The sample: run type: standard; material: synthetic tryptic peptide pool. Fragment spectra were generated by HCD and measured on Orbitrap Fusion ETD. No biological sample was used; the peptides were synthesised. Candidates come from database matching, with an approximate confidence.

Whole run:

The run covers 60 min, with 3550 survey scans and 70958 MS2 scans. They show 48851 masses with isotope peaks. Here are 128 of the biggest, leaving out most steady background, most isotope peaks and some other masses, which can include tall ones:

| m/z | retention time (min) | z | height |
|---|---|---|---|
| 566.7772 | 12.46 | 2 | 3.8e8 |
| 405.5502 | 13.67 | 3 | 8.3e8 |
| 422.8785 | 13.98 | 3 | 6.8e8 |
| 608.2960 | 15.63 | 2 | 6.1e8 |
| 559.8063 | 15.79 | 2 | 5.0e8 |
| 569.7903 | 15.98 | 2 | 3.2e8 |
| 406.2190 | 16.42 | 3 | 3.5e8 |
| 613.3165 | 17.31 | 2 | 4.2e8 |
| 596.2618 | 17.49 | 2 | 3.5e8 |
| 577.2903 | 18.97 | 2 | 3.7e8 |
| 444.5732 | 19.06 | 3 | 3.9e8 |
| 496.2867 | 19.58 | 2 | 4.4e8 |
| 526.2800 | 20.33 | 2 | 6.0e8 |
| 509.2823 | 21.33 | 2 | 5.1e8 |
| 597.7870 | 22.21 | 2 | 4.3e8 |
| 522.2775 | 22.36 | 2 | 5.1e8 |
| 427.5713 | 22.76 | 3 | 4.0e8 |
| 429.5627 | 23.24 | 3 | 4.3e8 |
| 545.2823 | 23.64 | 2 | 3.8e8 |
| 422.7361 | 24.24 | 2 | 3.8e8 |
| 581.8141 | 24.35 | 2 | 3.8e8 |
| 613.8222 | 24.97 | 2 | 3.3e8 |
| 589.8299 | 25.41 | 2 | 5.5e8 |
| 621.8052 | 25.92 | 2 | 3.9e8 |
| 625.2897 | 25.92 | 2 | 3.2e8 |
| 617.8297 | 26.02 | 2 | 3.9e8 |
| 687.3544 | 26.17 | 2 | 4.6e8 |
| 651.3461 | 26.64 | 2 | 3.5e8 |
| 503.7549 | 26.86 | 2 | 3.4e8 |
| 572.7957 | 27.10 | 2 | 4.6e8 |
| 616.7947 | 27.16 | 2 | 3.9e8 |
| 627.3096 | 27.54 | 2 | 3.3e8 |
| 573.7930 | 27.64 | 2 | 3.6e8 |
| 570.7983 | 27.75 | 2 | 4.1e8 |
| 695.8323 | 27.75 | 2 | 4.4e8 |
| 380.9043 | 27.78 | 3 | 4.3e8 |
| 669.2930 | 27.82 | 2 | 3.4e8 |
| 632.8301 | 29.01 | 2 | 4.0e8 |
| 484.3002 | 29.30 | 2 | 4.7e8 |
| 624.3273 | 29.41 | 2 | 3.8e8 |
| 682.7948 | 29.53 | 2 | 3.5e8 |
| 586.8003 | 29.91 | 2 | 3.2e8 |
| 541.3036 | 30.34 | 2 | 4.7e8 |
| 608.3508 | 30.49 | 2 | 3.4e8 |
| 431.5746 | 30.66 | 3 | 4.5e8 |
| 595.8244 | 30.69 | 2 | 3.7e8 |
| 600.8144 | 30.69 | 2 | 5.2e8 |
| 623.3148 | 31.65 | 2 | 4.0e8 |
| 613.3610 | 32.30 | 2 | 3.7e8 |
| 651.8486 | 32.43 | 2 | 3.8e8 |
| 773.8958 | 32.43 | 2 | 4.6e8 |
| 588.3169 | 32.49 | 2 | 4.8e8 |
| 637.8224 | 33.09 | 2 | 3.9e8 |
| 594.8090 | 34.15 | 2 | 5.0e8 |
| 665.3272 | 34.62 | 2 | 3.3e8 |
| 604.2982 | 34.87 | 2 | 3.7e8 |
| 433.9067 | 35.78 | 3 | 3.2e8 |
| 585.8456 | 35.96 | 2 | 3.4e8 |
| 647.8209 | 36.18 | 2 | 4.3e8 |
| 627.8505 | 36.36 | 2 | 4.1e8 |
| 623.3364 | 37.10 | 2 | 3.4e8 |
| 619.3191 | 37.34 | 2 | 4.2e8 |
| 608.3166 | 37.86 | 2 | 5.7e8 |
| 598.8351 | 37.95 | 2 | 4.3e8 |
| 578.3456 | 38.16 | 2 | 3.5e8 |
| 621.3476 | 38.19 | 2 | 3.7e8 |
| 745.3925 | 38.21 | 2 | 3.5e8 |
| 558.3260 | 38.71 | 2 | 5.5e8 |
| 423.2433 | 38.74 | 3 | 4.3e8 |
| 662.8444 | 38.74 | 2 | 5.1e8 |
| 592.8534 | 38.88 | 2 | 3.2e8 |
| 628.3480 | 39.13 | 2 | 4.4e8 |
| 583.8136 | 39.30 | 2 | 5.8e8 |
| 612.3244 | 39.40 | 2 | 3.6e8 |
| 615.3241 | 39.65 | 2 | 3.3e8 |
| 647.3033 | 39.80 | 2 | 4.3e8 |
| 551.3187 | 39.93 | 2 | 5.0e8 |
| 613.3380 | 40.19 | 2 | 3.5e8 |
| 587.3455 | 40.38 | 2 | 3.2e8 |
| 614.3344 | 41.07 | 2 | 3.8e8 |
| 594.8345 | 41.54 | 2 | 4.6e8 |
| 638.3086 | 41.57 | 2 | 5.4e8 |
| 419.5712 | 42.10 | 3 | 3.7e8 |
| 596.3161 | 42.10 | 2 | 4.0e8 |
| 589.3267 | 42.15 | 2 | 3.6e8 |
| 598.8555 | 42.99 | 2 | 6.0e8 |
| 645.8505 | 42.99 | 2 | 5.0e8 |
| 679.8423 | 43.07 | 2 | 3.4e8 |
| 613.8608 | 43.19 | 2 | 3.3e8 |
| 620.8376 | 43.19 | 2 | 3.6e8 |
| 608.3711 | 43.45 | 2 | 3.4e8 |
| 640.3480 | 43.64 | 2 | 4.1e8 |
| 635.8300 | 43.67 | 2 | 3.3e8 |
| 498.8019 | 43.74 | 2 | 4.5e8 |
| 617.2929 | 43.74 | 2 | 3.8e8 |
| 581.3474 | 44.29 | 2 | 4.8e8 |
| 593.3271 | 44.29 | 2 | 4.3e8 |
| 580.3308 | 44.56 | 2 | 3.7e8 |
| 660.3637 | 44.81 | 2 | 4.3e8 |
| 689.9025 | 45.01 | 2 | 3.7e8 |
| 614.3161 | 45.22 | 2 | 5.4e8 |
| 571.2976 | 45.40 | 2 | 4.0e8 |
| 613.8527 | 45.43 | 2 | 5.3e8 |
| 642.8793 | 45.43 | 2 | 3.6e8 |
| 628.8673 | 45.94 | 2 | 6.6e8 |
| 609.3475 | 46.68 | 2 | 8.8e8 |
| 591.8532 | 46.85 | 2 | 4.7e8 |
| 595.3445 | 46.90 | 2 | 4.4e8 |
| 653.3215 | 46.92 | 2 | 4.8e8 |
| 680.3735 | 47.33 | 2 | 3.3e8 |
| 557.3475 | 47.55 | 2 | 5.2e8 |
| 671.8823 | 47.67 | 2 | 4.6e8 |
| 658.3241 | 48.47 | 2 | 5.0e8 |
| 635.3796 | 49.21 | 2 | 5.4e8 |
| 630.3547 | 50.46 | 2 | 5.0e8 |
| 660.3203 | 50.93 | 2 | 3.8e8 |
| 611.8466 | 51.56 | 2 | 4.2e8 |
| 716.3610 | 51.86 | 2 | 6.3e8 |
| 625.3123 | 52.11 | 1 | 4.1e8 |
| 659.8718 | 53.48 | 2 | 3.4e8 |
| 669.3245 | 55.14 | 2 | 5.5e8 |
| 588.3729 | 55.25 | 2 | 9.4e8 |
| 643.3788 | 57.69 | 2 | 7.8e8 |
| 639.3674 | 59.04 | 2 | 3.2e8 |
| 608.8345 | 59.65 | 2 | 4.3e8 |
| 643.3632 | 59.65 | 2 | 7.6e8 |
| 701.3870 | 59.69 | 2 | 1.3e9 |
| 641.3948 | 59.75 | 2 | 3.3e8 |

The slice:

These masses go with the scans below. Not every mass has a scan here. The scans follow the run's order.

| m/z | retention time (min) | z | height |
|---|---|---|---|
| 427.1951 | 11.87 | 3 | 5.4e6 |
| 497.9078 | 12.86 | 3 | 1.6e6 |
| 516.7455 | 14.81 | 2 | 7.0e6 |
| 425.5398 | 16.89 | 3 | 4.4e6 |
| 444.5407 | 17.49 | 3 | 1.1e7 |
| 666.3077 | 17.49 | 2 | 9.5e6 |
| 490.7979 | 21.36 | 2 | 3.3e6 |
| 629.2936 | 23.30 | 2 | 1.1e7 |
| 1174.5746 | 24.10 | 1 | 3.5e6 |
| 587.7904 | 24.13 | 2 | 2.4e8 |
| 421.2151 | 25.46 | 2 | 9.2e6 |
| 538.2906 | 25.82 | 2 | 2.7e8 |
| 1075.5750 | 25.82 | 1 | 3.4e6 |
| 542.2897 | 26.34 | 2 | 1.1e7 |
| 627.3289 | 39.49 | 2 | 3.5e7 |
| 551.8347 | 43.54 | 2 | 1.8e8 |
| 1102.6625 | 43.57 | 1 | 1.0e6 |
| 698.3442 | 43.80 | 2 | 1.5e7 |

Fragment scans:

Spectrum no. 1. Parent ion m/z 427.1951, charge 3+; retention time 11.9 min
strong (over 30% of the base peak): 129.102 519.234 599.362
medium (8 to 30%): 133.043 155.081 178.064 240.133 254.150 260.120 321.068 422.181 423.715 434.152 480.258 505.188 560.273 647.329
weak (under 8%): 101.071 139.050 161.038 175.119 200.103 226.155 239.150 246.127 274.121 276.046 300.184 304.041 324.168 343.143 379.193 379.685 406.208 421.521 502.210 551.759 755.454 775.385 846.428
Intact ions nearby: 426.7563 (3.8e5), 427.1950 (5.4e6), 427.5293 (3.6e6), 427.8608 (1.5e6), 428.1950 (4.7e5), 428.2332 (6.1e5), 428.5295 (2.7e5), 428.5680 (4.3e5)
Marked peaks:
- y1 +R, 175.119
- y3 +SC[+57.0215], 422.181
- y4 +P, 519.234
- y4^2, 260.120
- y5 +K, 647.329
- y5^2, 324.168
- y6 +Q, 775.385
- y7 +A, 846.428
- y7^2, 423.715
- y8^2 +I, 480.258
- y9^2 +C[+57.0215], 560.273
- b2 +C[+57.0215]C[+57.0215], 321.068
- b3 +I, 434.152
- b4 +A, 505.188
- y4-NH3, 502.210
- y6-H2O^2, 379.193
- y6-NH3^2, 379.685
- y9-NH3^2, 551.759
- a1, 133.043
- parent-NH3^3, 421.521
- AQ internal, 200.103
- KP internal, 226.155
- C[+57.0215]I-CO internal, 246.127
- C[+57.0215]I internal, 274.121
- immonium Q, 101.071
Best match: C[+57.0215]C[+57.0215]IAQKPSC[+57.0215]R
How sure: confident
Not ruled out: nothing close

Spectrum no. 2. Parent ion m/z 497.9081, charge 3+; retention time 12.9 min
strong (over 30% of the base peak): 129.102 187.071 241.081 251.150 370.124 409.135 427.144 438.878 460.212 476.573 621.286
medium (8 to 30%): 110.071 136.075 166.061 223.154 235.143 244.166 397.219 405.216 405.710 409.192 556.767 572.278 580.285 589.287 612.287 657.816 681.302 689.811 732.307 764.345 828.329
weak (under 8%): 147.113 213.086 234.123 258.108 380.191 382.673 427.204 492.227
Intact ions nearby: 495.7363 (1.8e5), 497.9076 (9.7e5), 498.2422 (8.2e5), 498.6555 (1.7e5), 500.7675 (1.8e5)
Marked peaks: no assignments
Best match: not identified

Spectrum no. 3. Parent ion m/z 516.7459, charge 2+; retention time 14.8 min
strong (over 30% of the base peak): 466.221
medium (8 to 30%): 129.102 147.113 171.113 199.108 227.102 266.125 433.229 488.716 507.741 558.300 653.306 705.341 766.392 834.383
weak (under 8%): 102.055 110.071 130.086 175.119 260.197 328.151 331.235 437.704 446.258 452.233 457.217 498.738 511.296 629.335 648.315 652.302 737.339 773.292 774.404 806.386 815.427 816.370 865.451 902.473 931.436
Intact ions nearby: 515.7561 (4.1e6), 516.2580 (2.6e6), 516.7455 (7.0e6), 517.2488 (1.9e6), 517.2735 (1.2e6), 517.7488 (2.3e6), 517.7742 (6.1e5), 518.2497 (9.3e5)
Marked peaks:
- y1 +K, 147.113
- y2 +I, 260.197
- y3 +A, 331.235
- y4 +D, 446.258
- y6 +SD, 648.315
- y7 +G, 705.341
- y8 +T, 806.386
- b2 +PE, 227.102
- b3 +T, 328.151
- b8, 773.292
- y1-H2O, 129.102
- y1-NH3, 130.086
- a2, 199.108
- parent-H2O^2, 507.741
- immonium E, 102.055
Best match: PETGSDDAIK
How sure: confident
Not ruled out: nothing close

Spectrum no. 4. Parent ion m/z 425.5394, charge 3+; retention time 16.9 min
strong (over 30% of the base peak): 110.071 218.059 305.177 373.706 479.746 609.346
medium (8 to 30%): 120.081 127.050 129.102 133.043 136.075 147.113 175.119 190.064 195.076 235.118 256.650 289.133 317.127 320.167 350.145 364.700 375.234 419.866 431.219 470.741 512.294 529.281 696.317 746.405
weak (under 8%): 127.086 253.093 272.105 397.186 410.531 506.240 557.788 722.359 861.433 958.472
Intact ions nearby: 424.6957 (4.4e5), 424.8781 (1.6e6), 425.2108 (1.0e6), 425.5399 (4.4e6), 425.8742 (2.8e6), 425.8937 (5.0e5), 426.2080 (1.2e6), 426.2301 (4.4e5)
Marked peaks:
- y1 +R, 175.119
- y3 +LS, 375.234
- y4 +H, 512.294
- y4^2, 256.650
- y5 +P, 609.346
- y5^2, 305.177
- y6 +H, 746.405
- y6^2, 373.706
- y7 +D, 861.433
- y7^2, 431.219
- y8^2 +P, 479.746
- y8^3, 320.167
- y9^2 +V, 529.281
- y10^2 +G, 557.788
- b2 +C[+57.0215]G, 218.059
- b3 +V, 317.127
- y6-H2O^2, 364.700
- y8-H2O^2, 470.741
- a1, 133.043
- a2, 190.064
- a3, 289.133
- parent-NH3^3, 419.866
- HP internal, 235.118
- DH internal, 253.093
- PDH internal, 350.145
- immonium H, 110.071
Best match: C[+57.0215]GVPDHPHLSR
How sure: confident
Not ruled out: nothing close

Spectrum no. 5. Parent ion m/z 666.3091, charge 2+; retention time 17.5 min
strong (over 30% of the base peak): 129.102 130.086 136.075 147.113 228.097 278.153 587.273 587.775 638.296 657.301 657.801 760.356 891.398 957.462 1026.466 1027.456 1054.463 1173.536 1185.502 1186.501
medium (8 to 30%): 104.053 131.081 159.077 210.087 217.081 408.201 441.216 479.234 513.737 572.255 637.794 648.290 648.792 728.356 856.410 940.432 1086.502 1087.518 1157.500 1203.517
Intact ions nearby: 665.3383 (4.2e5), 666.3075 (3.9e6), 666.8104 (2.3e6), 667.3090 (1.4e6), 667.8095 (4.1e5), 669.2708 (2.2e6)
Marked peaks:
- y1 +K, 147.113
- y2 +M, 278.153
- y3 +Y, 441.216
- y4 +M, 572.255
- y5 +R, 728.356
- y6 +Q, 856.410
- y7 +T, 957.462
- y7^2, 479.234
- y8 +E, 1086.502
- y9 +S, 1173.536
- y9^2, 587.273
- y10^2 +T, 637.794
- b2 +GT, 159.077
- b7, 760.356
- b8 +M, 891.398
- b9 +Y, 1054.463
- b10 +M, 1185.502
- y1-H2O, 129.102
- y1-NH3, 130.086
- y7-NH3, 940.432
- b3-H2O, 228.097
- a2, 131.081
- a9, 1026.466
- a10, 1157.500
- parent-H2O^2, 657.301
- parent-NH3^2, 657.801
- SE internal, 217.081
- immonium M, 104.053
- immonium Y, 136.075
- y9^2 iso1, 587.775
- a9 iso1, 1027.456
- y8 iso1, 1087.518
- b10 iso1, 1186.501
Best match: GTSETQRMYMK
How sure: confident
Not ruled out: nothing close

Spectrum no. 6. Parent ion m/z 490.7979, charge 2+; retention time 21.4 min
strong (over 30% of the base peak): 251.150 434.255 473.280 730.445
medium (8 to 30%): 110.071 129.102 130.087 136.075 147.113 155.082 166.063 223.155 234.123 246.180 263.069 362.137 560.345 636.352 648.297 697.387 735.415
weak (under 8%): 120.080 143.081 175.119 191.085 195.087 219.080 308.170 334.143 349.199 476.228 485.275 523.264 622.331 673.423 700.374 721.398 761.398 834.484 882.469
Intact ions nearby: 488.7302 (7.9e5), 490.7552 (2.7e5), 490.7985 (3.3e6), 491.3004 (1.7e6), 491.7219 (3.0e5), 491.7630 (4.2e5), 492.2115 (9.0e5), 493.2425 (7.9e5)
Marked peaks:
- y1 +K, 147.113
- y2 +V, 246.180
- y5 +SQV, 560.345
- y6 +I, 673.423
- y7 +G, 730.445
- y8^2 +H, 434.255
- b2 +LH, 251.150
- b3 +G, 308.170
- b6 +ISQ, 636.352
- b7 +V, 735.415
- b8 +V, 834.484
- y1-H2O, 129.102
- y1-NH3, 130.087
- a2, 223.155
- HG internal, 195.087
- immonium H, 110.071
Best match: LHGISQVVK
How sure: confident
Not ruled out: nothing close

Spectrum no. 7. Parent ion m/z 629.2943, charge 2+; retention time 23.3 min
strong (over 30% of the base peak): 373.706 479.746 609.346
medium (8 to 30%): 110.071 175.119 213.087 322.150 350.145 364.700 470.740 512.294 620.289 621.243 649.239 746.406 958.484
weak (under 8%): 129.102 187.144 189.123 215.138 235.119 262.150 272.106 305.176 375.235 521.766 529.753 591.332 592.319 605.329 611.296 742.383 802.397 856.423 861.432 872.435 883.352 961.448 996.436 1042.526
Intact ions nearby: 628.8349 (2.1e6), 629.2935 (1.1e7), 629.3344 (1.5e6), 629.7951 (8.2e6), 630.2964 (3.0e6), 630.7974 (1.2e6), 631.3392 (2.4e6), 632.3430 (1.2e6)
Relative to scan 4, this peptide measures about 17.02 Da lighter. Recurring here: that scan's y3, y4, y5, y5^2, y6, y6^2, y7 and y8^2.
Marked peaks:
- y1 +R, 175.119
- y2 +S, 262.150
- y3 +L, 375.235
- y4 +H, 512.294
- y5 +P, 609.346
- y5^2, 305.176
- y6 +H, 746.406
- y6^2, 373.706
- y7 +D, 861.432
- y8 +P, 958.484
- y8^2, 479.746
- b6, 649.239
- b8 +PH, 883.352
- b9 +L, 996.436
- y5-H2O, 591.332
- y5-NH3, 592.319
- y6-H2O^2, 364.700
- y8-H2O^2, 470.740
- a3, 272.106
- a6, 621.243
- parent-H2O^2, 620.289
- PD internal, 213.087
- HP internal, 235.119
- PDH internal, 350.145
- immonium H, 110.071
Best match: C[+39.9949]GVPDHPHLSR
How sure: likely
Not ruled out: nothing close

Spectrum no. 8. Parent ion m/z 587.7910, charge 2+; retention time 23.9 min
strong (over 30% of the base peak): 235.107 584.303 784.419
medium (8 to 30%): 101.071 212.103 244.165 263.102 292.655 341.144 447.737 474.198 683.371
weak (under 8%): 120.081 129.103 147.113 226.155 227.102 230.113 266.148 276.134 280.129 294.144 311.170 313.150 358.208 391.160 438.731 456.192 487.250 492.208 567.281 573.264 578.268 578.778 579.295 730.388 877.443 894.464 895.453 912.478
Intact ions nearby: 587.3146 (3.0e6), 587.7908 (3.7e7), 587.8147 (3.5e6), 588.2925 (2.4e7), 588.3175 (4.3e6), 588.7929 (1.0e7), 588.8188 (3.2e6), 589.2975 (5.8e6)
Marked peaks:
- y1 +K, 147.113
- y2 +P, 244.165
- y3 +N, 358.208
- y4 +E, 487.250
- y5 +P, 584.303
- y5^2, 292.655
- y6 +V, 683.371
- y7 +T, 784.419
- y8 +Q, 912.478
- b2 +DF, 263.102
- b3 +Q, 391.160
- b4 +T, 492.208
- y1-H2O, 129.103
- y2-H2O, 226.155
- y5-NH3, 567.281
- y8-H2O, 894.464
- y8-NH3, 895.453
- y8-H2O^2, 447.737
- b4-H2O, 474.198
- b5-H2O, 573.264
- a2, 235.107
- NP internal, 212.103
- PE internal, 227.102
- QT internal, 230.113
- FQ internal, 276.134
- PEN internal, 341.144
- immonium Q, 101.071
- immonium F, 120.081
Best match: DFQTVPENPK
How sure: confident
Not ruled out: nothing close

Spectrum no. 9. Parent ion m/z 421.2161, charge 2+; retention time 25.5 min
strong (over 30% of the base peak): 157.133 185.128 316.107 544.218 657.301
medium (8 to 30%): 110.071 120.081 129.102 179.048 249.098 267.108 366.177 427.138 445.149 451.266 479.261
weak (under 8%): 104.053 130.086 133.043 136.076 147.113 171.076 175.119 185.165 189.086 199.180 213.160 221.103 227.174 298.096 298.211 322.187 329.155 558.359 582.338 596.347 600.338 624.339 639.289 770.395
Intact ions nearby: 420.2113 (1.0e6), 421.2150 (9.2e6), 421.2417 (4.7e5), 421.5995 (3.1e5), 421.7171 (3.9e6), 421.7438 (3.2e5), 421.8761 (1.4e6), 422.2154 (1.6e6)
Marked peaks:
- y1 +C[+57.0215], 179.048
- y2 +H, 316.107
- y3 +E, 445.149
- y4 +V, 544.218
- y5 +L, 657.301
- y5^2, 329.155
- b2 +AL, 185.128
- b3 +L, 298.211
- y2-H2O, 298.096
- y3-H2O, 427.138
- y5-H2O, 639.289
- a2, 157.133
- LV-CO internal, 185.165
- LL-CO internal, 199.180
- LV internal, 213.160
- LL internal, 227.174
- EH-H2O internal, 249.098
- EH internal, 267.108
- VEH internal, 366.177
- LVEH internal, 479.261
- immonium H, 110.071
- immonium C(cam), 133.043
Best match: ALLVEHC[+57.0215]
How sure: confident
Not ruled out: nothing close

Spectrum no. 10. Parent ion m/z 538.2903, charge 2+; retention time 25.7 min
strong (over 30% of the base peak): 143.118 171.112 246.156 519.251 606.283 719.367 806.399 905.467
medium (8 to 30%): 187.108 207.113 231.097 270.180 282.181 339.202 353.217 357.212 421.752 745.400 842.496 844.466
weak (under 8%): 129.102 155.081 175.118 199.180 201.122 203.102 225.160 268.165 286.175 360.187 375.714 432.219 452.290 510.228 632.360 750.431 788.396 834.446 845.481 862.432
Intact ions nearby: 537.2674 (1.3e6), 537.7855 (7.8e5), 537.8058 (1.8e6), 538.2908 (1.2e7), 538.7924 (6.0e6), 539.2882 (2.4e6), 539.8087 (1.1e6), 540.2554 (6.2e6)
Marked peaks:
- y1 +R, 175.118
- y2 +A, 246.156
- y4 +AD, 432.219
- y5 +S, 519.251
- y6 +S, 606.283
- y7 +L, 719.367
- y7^2, 360.187
- y8 +S, 806.399
- y9 +V, 905.467
- b2 +AV, 171.112
- b3 +V, 270.180
- b4 +S, 357.212
- y8-H2O, 788.396
- b4-H2O, 339.202
- b5-H2O, 452.290
- a2, 143.118
- VS internal, 187.108
- SL internal, 201.122
- VVS-H2O internal, 268.165
- VVS internal, 286.175
Best match: AVVSLSSADAR
How sure: confident
Not ruled out: nothing close

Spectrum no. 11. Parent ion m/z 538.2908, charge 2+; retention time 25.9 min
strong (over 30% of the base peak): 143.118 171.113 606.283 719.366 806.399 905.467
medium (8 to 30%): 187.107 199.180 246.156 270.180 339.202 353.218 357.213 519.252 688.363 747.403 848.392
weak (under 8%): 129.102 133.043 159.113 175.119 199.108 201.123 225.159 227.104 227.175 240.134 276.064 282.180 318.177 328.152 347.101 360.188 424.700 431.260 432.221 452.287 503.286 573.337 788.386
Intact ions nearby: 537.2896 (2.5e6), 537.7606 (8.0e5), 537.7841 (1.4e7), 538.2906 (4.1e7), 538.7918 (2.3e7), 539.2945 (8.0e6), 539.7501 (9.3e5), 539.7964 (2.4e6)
Same precursor as scan 10 and at about the same time. Recurring here: that scan's y2, y4, y5, y6, y7, y7^2, y8 and y9.
Marked peaks:
- y1 +R, 175.119
- y2 +A, 246.156
- y4 +AD, 432.221
- y5 +S, 519.252
- y6 +S, 606.283
- y7 +L, 719.366
- y7^2, 360.188
- y8 +S, 806.399
- y9 +V, 905.467
- b2 +AV, 171.113
- b3 +V, 270.180
- b4 +S, 357.213
- y8-H2O, 788.386
- b4-H2O, 339.202
- b5-H2O, 452.287
- a2, 143.118
- VS-CO internal, 159.113
- VS internal, 187.107
- SL internal, 201.123
Best match: AVVSLSSADAR
How sure: confident
Not ruled out: nothing close

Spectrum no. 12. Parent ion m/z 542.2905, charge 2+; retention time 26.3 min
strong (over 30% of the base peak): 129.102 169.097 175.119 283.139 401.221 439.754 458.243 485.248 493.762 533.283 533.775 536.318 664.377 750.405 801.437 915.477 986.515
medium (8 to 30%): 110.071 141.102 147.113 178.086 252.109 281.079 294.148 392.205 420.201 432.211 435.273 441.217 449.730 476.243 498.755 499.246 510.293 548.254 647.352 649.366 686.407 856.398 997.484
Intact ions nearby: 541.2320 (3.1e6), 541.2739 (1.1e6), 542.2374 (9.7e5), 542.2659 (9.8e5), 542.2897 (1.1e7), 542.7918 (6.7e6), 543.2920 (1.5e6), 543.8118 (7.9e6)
Marked peaks:
- y1 +R, 175.119
- y3 +FL, 435.273
- y4 +T, 536.318
- y5 +Q, 664.377
- y6 +H, 801.437
- y6^2, 401.221
- y7 +N, 915.477
- y7^2, 458.243
- y8 +A, 986.515
- y8^2, 493.762
- b2 +PA, 169.097
- b3 +N, 283.139
- b4 +H, 420.201
- b5 +Q, 548.254
- y5-NH3, 647.352
- y7-NH3^2, 449.730
- y8-NH3^2, 485.248
- a2, 141.102
- a4, 392.205
- parent-H2O^2, 533.283
- parent-NH3^2, 533.775
- NH internal, 252.109
- immonium H, 110.071
Best match: PANHQTFLR
How sure: confident
Not ruled out: nothing close

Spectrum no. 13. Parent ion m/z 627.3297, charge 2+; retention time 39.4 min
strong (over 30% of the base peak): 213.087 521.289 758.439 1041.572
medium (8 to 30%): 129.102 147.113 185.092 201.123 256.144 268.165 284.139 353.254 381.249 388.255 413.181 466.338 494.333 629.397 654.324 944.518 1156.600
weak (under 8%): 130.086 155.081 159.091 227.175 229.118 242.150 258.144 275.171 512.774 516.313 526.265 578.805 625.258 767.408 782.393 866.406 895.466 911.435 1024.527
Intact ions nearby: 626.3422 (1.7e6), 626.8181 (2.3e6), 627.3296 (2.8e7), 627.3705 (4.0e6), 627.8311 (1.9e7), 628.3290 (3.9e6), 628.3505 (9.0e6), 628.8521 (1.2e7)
Marked peaks:
- y1 +K, 147.113
- y2 +Q, 275.171
- y3 +L, 388.255
- y4 +Q, 516.313
- y5 +L, 629.397
- y6 +E, 758.439
- y7 +W, 944.518
- y8 +P, 1041.572
- y8^2, 521.289
- y9 +D, 1156.600
- y9^2, 578.805
- b2 +PD, 213.087
- b5 +PWE, 625.258
- b7 +LQ, 866.406
- y1-H2O, 129.102
- y1-NH3, 130.086
- y2-NH3, 258.144
- y8-NH3^2, 512.774
- a2, 185.092
- LQ internal, 242.150
- PW-CO internal, 256.144
- PW internal, 284.139
- PWE internal, 413.181
- PWEL internal, 526.265
- PWELQ internal, 654.324
- PWELQL internal, 767.408
- immonium W, 159.091
Best match: PDPWELQLQK
How sure: confident
Not ruled out: nothing close

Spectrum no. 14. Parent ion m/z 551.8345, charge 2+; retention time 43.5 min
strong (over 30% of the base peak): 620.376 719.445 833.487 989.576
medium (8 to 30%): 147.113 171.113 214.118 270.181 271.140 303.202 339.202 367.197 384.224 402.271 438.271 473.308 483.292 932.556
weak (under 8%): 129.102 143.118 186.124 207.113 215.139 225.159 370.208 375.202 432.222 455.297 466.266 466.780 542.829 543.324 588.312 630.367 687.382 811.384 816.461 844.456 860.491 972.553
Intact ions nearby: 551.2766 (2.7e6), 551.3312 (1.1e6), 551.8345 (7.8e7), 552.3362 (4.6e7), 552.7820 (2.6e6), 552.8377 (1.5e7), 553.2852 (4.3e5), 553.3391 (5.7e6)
Marked peaks:
- y1 +K, 147.113
- y3 +GV, 303.202
- y4 +V, 402.271
- y5 +A, 473.308
- y6 +F, 620.376
- y7 +V, 719.445
- y8 +N, 833.487
- y9 +V, 932.556
- y9^2, 466.780
- y10 +G, 989.576
- b2 +LG, 171.113
- b3 +V, 270.181
- b4 +N, 384.224
- b5 +V, 483.292
- b6 +F, 630.367
- y1-H2O, 129.102
- y8-NH3, 816.461
- y10-NH3, 972.553
- b4-NH3, 367.197
- b5-NH3, 466.266
- a2, 143.118
- a5, 455.297
- parent-H2O^2, 542.829
- parent-NH3^2, 543.324
- VN-CO internal, 186.124
- VN internal, 214.118
- GVN internal, 271.140
- GVNV internal, 370.208
- FAVG internal, 375.202
- NVFA internal, 432.222
Best match: LGVNVFAVGVK
How sure: confident
Not ruled out: nothing close

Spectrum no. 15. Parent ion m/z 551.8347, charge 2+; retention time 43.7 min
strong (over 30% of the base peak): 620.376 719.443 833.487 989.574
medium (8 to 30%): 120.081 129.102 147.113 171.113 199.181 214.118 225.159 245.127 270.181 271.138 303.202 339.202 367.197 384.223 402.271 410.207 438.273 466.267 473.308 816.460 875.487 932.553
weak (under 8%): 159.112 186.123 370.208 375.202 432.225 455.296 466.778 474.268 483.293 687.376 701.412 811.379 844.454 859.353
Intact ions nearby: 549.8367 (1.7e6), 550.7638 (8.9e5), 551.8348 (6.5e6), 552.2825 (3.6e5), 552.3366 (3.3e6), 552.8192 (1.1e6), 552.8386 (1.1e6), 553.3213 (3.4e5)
The same precursor as scan 14 and at about the same time. Recurring here: that scan's y4, y5, y6, y7, y8, y9, y9^2 and y10.
Marked peaks:
- y1 +K, 147.113
- y3 +GV, 303.202
- y4 +V, 402.271
- y5 +A, 473.308
- y6 +F, 620.376
- y7 +V, 719.443
- y8 +N, 833.487
- y9 +V, 932.553
- y9^2, 466.778
- y10 +G, 989.574
- b2 +LG, 171.113
- b3 +V, 270.181
- b4 +N, 384.223
- b5 +V, 483.293
- y1-H2O, 129.102
- y8-NH3, 816.460
- b4-NH3, 367.197
- b5-NH3, 466.267
- a5, 455.296
- VN-CO internal, 186.123
- VN internal, 214.118
- GVN internal, 271.138
- GVNV internal, 370.208
- FAVG internal, 375.202
- NVFA internal, 432.225
- immonium F, 120.081
Best match: LGVNVFAVGVK
How sure: confident
Not ruled out: nothing close

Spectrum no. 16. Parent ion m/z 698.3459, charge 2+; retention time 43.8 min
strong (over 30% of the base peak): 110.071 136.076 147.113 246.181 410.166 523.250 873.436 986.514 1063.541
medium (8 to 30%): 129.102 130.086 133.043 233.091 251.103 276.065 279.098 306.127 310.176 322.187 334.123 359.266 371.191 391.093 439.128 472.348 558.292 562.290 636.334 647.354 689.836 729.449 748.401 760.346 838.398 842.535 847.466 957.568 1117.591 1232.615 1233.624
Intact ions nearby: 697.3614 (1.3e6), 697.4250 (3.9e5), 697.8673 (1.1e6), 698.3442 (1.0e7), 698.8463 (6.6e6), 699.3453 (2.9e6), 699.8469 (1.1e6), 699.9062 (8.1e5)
Marked peaks:
- y1 +K, 147.113
- y2 +V, 246.181
- y3 +I, 359.266
- y4 +L, 472.348
- y6 +EQ, 729.449
- y7 +L, 842.535
- y8 +D, 957.568
- y9 +C[+57.0215], 1117.591
- y10 +D, 1232.615
- b2 +YD, 279.098
- b3 +C[+57.0215], 439.128
- y1-H2O, 129.102
- y1-NH3, 130.086
- a2, 251.103
- parent-NH3^2, 689.836
- DC[+57.0215] internal, 276.065
- LEQ internal, 371.191
- DC[+57.0215]D internal, 391.093
- immonium C(cam), 133.043
- immonium Y, 136.076
- y10 iso1, 1233.624
Best match: YDC[+57.0215]DLEQLIVK
How sure: confident
Not ruled out: nothing close
Apparently also in the isolation window: M[+15.9949]WSEVTPLDFR (2+), giving y2 322.187, b2 334.123, y5 647.354, y6 748.401, y7 847.466, y9 1063.541

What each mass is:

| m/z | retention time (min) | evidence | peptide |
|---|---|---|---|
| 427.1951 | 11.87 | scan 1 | C[+57.0215]C[+57.0215]IAQKPSC[+57.0215]R |
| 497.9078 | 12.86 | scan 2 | not assigned |
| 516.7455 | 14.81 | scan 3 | PETGSDDAIK |
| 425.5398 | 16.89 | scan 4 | C[+57.0215]GVPDHPHLSR |
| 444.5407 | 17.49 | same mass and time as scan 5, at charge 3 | GTSETQRMYMK |
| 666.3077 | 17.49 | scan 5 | GTSETQRMYMK |
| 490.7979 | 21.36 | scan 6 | LHGISQVVK |
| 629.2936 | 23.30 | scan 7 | C[+39.9949]GVPDHPHLSR (uncertain) |
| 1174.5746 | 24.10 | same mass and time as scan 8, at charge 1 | DFQTVPENPK |
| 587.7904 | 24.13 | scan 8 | DFQTVPENPK |
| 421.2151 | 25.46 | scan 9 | ALLVEHC[+57.0215] |
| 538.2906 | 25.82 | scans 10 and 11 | AVVSLSSADAR |
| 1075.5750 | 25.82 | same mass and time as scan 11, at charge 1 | AVVSLSSADAR |
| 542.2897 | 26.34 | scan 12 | PANHQTFLR |
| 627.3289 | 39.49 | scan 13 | PDPWELQLQK |
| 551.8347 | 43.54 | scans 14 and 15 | LGVNVFAVGVK |
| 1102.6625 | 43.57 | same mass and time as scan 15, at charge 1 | LGVNVFAVGVK |
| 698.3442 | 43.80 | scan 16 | YDC[+57.0215]DLEQLIVK |